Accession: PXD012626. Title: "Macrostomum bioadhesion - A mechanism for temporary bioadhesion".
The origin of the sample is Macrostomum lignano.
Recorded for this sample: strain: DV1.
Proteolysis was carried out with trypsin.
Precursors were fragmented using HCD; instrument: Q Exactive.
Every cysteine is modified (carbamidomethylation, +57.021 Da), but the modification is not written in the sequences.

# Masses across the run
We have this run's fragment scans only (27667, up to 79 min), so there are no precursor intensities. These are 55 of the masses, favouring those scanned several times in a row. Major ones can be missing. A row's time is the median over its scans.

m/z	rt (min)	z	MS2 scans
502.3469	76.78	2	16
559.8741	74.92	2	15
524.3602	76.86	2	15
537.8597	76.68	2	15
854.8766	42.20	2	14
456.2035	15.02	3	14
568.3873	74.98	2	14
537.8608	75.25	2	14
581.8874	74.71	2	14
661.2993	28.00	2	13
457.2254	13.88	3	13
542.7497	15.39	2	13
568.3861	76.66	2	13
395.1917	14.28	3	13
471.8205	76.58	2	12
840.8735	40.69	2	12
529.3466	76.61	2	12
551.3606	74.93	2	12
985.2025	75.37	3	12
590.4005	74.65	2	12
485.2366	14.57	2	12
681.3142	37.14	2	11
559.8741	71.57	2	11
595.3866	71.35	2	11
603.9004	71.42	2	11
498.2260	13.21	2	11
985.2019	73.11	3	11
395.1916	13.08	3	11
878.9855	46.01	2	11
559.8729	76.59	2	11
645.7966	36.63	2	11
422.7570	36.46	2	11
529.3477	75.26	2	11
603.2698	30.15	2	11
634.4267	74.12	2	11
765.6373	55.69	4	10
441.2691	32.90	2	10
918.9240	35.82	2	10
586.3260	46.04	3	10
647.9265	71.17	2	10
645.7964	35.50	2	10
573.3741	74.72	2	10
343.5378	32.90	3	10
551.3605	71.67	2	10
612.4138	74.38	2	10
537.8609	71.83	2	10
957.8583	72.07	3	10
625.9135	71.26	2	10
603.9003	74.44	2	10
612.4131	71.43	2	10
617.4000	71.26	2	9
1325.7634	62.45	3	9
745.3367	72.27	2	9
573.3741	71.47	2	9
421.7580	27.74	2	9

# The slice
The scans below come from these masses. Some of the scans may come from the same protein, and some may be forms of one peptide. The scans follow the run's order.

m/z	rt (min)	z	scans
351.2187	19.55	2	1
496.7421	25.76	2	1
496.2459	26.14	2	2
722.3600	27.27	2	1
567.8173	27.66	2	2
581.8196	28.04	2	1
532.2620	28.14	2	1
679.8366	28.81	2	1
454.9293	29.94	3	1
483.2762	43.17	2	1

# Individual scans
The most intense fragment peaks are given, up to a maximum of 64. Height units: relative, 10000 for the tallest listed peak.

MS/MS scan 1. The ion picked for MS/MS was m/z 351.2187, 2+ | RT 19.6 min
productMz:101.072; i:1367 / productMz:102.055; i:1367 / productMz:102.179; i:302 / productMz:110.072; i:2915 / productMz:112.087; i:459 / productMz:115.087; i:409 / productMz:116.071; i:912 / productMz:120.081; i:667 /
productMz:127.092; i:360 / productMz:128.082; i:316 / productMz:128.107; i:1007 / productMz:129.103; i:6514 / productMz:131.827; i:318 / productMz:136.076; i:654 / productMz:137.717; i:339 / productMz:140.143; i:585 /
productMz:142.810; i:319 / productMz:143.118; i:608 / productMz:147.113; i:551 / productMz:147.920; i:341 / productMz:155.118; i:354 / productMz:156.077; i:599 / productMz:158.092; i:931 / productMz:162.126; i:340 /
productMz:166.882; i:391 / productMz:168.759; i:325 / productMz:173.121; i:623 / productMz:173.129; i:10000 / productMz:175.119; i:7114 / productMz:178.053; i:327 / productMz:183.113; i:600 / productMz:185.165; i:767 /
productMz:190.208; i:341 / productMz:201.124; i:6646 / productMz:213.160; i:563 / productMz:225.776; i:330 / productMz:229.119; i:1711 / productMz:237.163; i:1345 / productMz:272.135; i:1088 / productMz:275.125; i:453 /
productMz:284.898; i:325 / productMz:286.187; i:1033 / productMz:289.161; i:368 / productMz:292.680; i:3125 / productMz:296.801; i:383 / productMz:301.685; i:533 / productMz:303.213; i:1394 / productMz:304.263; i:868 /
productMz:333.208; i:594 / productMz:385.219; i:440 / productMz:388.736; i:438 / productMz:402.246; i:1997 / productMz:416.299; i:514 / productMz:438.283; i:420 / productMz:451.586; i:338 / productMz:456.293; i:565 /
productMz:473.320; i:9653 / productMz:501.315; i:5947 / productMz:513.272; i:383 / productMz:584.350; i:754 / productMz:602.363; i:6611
Top candidate: TVVLGGR [80%]
From: Pribosyltran_N domain-containing protein (A0A1I8J5L7), if the peptide is right
Fragment ions:
112.087,imm. R-NH3
158.092,y1-NH3
173.129,a2
175.119,y1
183.113,b2-H2O
201.124,b2
272.135,y3-NH3
289.161,y3
385.219,y4-NH3
402.246,y4
501.315,y5

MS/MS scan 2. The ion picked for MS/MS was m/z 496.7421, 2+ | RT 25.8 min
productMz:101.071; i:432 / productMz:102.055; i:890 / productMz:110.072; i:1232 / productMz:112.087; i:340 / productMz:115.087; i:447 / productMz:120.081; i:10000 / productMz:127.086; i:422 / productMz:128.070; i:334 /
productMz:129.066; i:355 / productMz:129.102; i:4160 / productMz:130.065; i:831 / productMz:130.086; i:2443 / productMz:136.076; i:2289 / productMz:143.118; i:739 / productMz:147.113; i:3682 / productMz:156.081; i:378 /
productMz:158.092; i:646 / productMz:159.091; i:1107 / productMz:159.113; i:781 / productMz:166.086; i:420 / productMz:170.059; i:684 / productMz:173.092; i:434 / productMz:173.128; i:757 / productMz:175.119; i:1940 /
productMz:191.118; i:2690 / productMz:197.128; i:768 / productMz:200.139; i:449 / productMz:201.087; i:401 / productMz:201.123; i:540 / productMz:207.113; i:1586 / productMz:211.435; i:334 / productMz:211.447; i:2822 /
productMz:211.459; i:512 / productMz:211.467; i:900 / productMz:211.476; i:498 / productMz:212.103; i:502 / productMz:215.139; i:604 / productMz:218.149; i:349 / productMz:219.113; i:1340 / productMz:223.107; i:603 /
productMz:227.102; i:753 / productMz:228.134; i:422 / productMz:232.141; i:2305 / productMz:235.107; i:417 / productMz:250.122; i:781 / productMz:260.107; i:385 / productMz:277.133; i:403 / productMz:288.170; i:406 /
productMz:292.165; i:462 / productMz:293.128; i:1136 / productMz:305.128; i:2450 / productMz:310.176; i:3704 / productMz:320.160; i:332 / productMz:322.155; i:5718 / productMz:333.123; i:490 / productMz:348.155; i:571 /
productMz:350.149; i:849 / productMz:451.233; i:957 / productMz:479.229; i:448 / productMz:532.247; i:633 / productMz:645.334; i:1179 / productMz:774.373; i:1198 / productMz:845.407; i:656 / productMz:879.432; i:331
Top candidate: FAELNADGR [99%]
From: NAC-A/B domain-containing protein (A0A1I8H889)
Fragment ions:
102.055,imm. E
112.087,imm. R-NH3
120.081,imm. F
158.092,y1-NH3
175.119,y1
191.118,a2
219.113,b2
232.141,y2
320.160,a3
348.155,b3
532.247,y5
645.334,y6
774.373,y7
845.407,y8

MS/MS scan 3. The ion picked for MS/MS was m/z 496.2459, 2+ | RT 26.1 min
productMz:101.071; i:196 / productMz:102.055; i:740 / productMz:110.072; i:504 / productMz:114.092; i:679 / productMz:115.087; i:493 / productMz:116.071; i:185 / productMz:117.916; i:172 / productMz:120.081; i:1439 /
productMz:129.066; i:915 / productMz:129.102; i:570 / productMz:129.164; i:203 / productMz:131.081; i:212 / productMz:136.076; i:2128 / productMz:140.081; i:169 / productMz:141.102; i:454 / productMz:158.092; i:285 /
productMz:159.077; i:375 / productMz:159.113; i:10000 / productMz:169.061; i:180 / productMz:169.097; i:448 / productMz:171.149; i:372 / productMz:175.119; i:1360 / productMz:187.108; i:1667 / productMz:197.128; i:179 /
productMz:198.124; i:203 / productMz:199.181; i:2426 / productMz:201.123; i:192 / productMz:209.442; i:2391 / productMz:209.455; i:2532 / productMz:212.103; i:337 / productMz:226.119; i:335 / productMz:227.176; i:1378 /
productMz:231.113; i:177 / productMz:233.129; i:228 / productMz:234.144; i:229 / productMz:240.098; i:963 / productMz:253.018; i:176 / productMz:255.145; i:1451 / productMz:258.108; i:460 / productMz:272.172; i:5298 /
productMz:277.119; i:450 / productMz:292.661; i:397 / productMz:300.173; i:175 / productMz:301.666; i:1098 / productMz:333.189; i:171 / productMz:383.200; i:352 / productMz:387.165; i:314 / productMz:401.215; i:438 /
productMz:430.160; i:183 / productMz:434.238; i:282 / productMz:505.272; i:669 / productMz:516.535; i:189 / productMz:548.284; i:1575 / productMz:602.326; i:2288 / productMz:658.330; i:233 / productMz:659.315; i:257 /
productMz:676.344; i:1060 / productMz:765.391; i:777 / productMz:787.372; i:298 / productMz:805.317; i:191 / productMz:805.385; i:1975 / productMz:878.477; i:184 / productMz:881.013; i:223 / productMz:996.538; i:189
Top candidate: SVEQFEPR [99%]
From: Cystatin domain-containing protein (BOX15_Mlig014280g2, A0A267E0R7)
Fragment ions:
101.071,imm. Q
102.055,imm. E
120.081,imm. F
158.092,y1-NH3
159.113,a2
169.097,b2-H2O
175.119,y1
187.108,b2
240.098,EQ-H2O internal
255.145,y2-NH3
258.108,EQ internal
272.172,y2
277.119,FE internal
383.200,y3-H2O
401.215,y3
548.284,y4
658.330,y5-H2O
659.315,y5-NH3
676.344,y5
787.372,y6-H2O
805.385,y6

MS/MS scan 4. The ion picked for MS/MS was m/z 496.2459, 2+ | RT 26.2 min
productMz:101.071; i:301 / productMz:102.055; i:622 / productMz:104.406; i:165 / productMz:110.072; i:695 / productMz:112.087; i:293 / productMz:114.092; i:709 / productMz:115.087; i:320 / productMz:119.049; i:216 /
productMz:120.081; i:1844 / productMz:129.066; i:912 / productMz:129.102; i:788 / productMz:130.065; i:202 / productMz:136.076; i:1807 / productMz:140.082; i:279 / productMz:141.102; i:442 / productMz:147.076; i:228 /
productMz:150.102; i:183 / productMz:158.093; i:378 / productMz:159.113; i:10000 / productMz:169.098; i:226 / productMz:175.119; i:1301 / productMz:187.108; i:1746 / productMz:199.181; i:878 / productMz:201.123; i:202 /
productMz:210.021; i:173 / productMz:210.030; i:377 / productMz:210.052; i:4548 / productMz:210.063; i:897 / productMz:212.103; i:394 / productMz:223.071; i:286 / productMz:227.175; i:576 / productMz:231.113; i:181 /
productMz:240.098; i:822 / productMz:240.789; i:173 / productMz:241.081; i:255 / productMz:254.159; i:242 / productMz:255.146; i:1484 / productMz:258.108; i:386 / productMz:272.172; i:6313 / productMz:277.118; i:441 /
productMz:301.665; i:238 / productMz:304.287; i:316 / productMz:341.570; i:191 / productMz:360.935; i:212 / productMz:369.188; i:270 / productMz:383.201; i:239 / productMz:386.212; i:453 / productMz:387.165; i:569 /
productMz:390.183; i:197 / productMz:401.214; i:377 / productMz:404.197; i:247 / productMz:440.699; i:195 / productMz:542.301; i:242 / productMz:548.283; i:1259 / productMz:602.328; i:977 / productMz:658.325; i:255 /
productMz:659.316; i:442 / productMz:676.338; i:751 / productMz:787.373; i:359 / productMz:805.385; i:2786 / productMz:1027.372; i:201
Same precursor as scan 3 and at about the same time. Recurring here: scan 3's b2, y1, y2, y3, y4, y5 and y6.
Top candidate: SVEQFEPR [99%]
From: Cystatin domain-containing protein (BOX15_Mlig014280g2, A0A267E0R7)
Fragment ions:
101.071,imm. Q
102.055,imm. E
112.087,imm. R-NH3
120.081,imm. F
158.093,y1-NH3
159.113,a2
169.098,b2-H2O
175.119,y1
187.108,b2
240.098,EQ-H2O internal
254.159,y2-H2O
255.146,y2-NH3
258.108,EQ internal
272.172,y2
277.118,FE internal
383.201,y3-H2O
401.214,y3
548.283,y4
658.325,y5-H2O
659.316,y5-NH3
676.338,y5
787.373,y6-H2O
805.385,y6

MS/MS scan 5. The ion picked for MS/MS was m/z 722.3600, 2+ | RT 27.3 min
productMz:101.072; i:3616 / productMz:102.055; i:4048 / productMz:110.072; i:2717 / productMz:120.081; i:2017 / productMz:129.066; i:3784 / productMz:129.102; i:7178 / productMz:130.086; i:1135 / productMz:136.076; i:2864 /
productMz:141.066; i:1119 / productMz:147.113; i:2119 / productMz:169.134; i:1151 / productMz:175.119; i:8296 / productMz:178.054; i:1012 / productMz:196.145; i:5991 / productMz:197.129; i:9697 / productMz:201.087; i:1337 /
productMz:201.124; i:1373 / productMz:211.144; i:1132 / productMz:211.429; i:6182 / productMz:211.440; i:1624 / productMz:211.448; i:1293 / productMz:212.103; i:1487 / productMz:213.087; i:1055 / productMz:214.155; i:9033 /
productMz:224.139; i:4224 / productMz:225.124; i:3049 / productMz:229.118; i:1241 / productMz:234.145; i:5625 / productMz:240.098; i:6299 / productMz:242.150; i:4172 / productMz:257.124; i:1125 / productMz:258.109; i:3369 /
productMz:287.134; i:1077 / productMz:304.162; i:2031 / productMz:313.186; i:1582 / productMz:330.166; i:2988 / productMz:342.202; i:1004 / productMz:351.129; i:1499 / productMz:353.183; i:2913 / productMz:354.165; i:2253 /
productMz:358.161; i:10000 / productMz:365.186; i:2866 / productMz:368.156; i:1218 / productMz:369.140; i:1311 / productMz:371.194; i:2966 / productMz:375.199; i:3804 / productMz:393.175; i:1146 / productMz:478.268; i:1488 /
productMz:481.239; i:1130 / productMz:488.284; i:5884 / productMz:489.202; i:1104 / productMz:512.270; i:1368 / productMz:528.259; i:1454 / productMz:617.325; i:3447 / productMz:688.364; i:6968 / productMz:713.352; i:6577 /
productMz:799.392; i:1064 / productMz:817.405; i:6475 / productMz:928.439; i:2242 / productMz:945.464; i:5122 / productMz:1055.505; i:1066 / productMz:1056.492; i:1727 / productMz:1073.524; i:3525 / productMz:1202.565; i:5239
Top candidate: QLEQQEAELAER [99%]
From: Septin-type G domain-containing protein (BOX15_Mlig010642g4, A0A267DGY7)
Fragment ions:
101.072,a1
102.055,imm. E
175.119,y1
201.087,EA internal
214.155,a2
224.139,b2-H2O
225.124,b2-NH3
240.098,EQ-H2O internal
242.150,b2
257.124,QQ internal
258.109,EQ internal
287.134,y2-NH3
304.162,y2
353.183,b3-H2O
354.165,b3-NH3
371.194,b3
375.199,y3
481.239,b4-H2O
488.284,y4
528.259,y9-H2O^2
617.325,y5
688.364,y6
713.352,precursor-H2O^2
799.392,y7-H2O
817.405,y7
928.439,y8-NH3
945.464,y8
1055.505,y9-H2O
1056.492,y9-NH3
1073.524,y9
1202.565,y10

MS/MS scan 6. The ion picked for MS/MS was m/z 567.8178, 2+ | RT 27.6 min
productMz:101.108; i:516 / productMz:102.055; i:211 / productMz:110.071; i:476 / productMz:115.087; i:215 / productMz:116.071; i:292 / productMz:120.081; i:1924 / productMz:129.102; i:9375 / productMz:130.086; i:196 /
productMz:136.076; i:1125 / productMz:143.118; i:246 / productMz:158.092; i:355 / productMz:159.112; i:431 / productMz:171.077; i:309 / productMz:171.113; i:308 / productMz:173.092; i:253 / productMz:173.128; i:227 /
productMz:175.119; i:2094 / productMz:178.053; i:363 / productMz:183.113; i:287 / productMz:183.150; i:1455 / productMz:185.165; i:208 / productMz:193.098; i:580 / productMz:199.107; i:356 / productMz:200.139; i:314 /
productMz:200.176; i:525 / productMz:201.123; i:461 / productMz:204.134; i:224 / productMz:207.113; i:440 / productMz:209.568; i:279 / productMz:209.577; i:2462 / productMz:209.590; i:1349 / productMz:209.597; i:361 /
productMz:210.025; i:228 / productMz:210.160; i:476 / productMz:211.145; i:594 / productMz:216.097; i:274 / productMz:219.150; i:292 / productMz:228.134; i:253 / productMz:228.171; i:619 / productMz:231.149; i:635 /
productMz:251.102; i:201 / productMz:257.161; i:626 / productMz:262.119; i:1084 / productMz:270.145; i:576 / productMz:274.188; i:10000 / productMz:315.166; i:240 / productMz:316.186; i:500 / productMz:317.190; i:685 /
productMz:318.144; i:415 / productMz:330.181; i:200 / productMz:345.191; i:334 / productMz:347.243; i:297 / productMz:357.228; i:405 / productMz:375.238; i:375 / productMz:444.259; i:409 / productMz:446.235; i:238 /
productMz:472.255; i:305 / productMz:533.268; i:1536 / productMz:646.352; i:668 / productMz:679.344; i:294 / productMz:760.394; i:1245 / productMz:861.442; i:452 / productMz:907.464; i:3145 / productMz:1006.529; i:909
Top candidate: KVFNISGDVR [99%]
From: NAC-A/B domain-containing protein (A0A1I8H889)
Fragment ions:
101.108,a1
120.081,imm. F
158.092,y1-NH3
173.128,IS-CO internal
175.119,y1
183.113,IS-H2O internal
200.139,NI-CO internal
200.176,a2
201.123,IS internal
210.160,b2-H2O
211.145,b2-NH3
228.134,NI internal
228.171,b2
257.161,y2-NH3
262.119,FN internal
274.188,y2
315.166,y6-NH3^2
347.243,a3
357.228,b3-H2O
375.238,b3
446.235,y4
472.255,b4-NH3
533.268,y5
646.352,y6
760.394,y7
861.442,b8
907.464,y8
1006.529,y9

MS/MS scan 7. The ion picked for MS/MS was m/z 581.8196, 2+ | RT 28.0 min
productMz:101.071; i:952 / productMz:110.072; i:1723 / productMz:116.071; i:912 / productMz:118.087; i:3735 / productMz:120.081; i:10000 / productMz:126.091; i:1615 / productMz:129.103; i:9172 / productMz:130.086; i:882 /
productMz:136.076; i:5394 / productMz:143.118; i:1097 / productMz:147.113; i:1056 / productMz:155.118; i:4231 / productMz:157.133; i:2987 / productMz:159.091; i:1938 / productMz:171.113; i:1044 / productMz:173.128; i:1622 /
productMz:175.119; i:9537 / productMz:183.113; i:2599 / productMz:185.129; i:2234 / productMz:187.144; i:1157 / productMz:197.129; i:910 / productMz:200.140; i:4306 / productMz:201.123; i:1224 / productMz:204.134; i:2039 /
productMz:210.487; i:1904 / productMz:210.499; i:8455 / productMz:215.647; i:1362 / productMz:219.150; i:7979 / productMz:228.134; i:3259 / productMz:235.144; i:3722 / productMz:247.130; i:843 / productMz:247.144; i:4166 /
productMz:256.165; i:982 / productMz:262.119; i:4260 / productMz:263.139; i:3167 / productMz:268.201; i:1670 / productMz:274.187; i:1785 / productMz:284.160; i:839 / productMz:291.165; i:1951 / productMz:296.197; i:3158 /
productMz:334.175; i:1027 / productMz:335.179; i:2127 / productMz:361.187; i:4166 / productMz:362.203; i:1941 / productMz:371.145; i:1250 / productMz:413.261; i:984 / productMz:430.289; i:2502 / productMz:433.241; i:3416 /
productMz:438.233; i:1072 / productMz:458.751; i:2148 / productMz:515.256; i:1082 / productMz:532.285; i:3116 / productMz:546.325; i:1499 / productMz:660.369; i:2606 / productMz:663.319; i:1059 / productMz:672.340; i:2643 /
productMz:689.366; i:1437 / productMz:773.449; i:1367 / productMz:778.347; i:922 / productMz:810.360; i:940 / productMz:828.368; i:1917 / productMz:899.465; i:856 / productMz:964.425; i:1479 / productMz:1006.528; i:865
Top candidate: VFNISGDVRR [85%]
From: NAC-A/B domain-containing protein (A0A1I8H889)
Fragment ions:
120.081,imm. F
175.119,y1
219.150,a2
247.144,b2
361.187,b3
413.261,y3-NH3
430.289,y3
458.751,y8^2
532.285,y9^2
672.340,y6-NH3
689.366,y6
899.465,y8-NH3

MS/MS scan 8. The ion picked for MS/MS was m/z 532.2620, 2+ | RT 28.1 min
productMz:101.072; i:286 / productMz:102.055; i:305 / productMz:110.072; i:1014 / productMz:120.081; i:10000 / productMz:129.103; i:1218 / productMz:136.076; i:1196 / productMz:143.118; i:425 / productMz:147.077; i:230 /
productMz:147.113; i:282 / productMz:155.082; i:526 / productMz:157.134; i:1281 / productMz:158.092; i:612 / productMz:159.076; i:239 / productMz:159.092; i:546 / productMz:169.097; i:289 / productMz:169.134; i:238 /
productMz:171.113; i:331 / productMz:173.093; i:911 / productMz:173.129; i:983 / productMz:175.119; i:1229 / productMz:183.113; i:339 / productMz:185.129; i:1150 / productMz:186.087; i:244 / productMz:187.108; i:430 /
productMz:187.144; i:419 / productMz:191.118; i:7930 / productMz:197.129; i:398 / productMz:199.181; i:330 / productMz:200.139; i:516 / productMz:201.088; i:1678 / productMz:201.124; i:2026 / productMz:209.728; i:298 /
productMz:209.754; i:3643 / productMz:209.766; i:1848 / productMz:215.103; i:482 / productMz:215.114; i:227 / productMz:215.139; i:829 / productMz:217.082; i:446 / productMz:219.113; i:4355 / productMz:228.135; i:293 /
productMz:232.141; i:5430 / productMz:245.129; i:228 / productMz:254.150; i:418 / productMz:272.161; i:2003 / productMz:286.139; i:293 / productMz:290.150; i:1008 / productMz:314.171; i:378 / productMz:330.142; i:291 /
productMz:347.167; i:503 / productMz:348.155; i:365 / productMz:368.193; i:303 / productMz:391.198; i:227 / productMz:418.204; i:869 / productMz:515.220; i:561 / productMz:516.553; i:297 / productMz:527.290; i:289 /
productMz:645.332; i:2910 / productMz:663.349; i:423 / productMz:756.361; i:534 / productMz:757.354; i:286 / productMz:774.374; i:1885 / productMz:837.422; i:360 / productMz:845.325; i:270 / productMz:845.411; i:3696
Relative to scan 2, the neutral mass is about 71.04 Da heavier. The peaks in common include that scan's y1, y2, y6, y7 and y8. Moved by the same mass: scan 2's b2 to 290.150 (b3 here).
Top candidate: AFAELNADGR [99%]
From: NAC-A/B domain-containing protein (A0A1I8H889)
Fragment ions:
102.055,imm. E
120.081,imm. F
158.092,y1-NH3
173.093,AE-CO internal
175.119,y1
186.087,NA internal
191.118,a2
200.139,LN-CO internal
201.088,AE internal
215.114,y2-NH3
219.113,b2
228.135,LN internal
232.141,y2
290.150,b3
314.171,AEL internal
330.142,y3-NH3
347.167,y3
348.155,FAE internal
418.204,y4
515.220,y5-NH3
645.332,y6
756.361,y7-H2O
757.354,y7-NH3
774.374,y7
845.411,y8

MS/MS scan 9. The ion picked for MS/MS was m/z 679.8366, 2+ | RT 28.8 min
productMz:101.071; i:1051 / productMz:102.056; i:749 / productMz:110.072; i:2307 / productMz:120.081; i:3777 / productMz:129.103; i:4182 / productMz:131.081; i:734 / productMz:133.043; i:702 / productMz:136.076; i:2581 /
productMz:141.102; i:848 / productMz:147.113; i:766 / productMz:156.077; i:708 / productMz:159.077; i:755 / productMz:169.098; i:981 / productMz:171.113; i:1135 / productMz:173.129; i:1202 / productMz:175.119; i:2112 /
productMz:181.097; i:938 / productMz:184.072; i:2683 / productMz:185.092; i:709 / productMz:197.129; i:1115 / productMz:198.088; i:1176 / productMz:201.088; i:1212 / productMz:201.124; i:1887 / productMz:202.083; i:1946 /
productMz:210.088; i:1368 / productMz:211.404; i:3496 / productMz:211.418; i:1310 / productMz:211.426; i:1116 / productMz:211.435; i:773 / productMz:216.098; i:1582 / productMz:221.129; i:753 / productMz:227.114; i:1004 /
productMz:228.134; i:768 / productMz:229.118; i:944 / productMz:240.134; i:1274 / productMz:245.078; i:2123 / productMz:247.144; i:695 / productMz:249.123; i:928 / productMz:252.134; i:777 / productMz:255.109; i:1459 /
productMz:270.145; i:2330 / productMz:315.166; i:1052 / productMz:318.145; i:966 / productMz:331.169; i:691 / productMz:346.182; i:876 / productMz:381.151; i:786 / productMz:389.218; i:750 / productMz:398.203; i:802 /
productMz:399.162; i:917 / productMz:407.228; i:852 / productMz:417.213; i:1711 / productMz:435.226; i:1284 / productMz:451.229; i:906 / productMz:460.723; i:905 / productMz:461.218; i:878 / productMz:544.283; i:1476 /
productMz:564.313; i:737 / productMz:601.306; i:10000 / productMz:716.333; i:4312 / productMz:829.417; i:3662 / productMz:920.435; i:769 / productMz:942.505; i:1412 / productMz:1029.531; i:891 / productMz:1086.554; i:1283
Top candidate: GGSAGSLLDGPTGGGR [99%]
From: Uncharacterized protein (BOX15_Mlig018922g1, A0A267ELY3)
Fragment ions:
175.119,y1
184.072,b3-H2O
198.088,GSA-H2O internal
202.083,b3
216.098,GSA internal
255.109,b4-H2O
346.182,y4
399.162,b6-H2O
544.283,y6
601.306,y7
716.333,y8
829.417,y9
942.505,y10
1029.531,y11
1086.554,y12

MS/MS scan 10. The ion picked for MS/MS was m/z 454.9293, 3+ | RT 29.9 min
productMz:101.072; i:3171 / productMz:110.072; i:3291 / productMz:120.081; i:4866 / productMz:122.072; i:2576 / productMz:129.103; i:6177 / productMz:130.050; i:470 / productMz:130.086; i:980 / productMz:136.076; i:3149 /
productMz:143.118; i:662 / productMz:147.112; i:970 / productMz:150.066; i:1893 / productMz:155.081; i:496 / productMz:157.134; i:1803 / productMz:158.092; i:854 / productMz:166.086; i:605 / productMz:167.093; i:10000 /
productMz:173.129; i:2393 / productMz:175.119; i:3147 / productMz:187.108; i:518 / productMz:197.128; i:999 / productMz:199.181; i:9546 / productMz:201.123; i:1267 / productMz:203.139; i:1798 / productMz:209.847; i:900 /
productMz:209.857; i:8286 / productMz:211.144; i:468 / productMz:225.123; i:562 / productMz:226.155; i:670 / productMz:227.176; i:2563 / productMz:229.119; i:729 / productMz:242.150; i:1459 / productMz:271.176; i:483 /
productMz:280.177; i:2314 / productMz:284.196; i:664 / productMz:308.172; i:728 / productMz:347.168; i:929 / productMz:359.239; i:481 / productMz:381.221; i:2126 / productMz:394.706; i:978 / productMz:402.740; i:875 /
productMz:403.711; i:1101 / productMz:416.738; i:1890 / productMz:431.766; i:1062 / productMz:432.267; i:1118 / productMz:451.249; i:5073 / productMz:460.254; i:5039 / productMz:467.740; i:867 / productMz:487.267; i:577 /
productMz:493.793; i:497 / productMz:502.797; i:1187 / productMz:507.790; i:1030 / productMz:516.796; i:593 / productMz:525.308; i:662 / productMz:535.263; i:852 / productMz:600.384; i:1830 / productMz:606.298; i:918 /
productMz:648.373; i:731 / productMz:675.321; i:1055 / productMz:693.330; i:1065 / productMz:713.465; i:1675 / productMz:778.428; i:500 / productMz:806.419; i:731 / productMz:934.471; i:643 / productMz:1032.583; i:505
Top candidate: IIGPKDHASIQLA [99%]
From: NAC-A/B domain-containing protein (A0A1I8H889)
Fragment ions:
101.072,imm. Q
110.072,imm. H
199.181,a2
203.139,y2
227.176,b2
284.196,b3
381.221,b7^2
416.738,b8^2
451.249,b9-H2O^2
460.254,b9^2
507.790,b10-H2O^2
516.796,b10^2
1032.583,b10

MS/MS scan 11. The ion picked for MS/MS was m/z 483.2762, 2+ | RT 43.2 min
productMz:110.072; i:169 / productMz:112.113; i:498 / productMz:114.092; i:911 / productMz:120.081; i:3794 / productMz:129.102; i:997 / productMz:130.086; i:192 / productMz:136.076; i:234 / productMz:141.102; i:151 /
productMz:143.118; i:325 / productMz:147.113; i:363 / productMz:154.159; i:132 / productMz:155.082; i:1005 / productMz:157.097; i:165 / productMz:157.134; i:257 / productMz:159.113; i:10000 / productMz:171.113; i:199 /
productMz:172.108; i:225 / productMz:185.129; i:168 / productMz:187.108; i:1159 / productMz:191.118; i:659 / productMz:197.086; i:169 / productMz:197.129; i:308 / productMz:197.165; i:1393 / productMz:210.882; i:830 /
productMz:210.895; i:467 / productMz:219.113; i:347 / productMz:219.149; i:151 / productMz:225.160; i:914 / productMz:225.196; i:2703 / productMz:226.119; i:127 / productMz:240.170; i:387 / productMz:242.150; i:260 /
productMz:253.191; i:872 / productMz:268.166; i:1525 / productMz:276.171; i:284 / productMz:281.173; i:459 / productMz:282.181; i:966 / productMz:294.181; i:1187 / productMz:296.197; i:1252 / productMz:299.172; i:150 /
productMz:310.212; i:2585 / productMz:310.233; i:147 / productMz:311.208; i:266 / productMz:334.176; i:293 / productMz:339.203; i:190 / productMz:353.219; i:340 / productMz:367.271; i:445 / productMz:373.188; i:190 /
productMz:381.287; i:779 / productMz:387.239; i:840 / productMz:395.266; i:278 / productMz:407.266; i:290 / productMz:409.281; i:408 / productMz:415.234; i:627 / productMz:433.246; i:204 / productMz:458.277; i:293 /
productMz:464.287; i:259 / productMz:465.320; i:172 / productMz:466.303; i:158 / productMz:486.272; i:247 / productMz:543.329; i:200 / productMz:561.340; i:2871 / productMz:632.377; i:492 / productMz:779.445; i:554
Top candidate: SVFAPGLFK [99%]
From: Peroxisomal trans-2-enoyl-CoA reductase (BOX15_Mlig008084g1, A0A267DRK0)
Fragment ions:
120.081,imm. F
129.102,y1-H2O
130.086,y1-NH3
143.118,GL-CO internal
147.113,y1
155.082,PG internal
159.113,a2
171.113,GL internal
187.108,b2
191.118,FA-CO internal
219.113,FA internal
226.119,APG internal
268.166,PGL internal
276.171,y2-H2O
281.173,y5^2
294.181,y2
334.176,b3
339.203,APGL internal
373.188,FAPG internal
407.266,y3
415.234,VFAP internal
464.287,y4
561.340,y5
632.377,y6
779.445,y7

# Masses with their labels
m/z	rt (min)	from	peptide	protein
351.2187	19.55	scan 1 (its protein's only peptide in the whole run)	TVVLGGR (uncertain)	Pribosyltran_N domain-containing protein (A0A1I8J5L7), if the peptide is right (rests on one peptide)
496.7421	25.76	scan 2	FAELNADGR	NAC-A/B domain-containing protein (A0A1I8H889)
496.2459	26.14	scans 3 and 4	SVEQFEPR	Cystatin domain-containing protein (A0A267E0R7)
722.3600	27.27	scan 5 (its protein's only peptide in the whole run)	QLEQQEAELAER	Septin-type G domain-containing protein (A0A267DGY7) (rests on one peptide)
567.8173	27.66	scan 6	KVFNISGDVR	NAC-A/B domain-containing protein (A0A1I8H889)
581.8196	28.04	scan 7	VFNISGDVRR	NAC-A/B domain-containing protein (A0A1I8H889)
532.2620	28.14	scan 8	AFAELNADGR	NAC-A/B domain-containing protein (A0A1I8H889)
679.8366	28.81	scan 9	GGSAGSLLDGPTGGGR	Uncharacterized protein (A0A267ELY3)
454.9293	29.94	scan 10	IIGPKDHASIQLA	NAC-A/B domain-containing protein (A0A1I8H889)
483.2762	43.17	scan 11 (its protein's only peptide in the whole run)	SVFAPGLFK	Peroxisomal trans-2-enoyl-CoA reductase (A0A267DRK0) (rests on one peptide)

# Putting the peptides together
- Scans 2, 6, 7, 8 and 10: 5 peptides of NAC-A/B domain-containing protein (A0A1I8H889). These scans cover residues 26-47 and 53-63 of its 310 residues.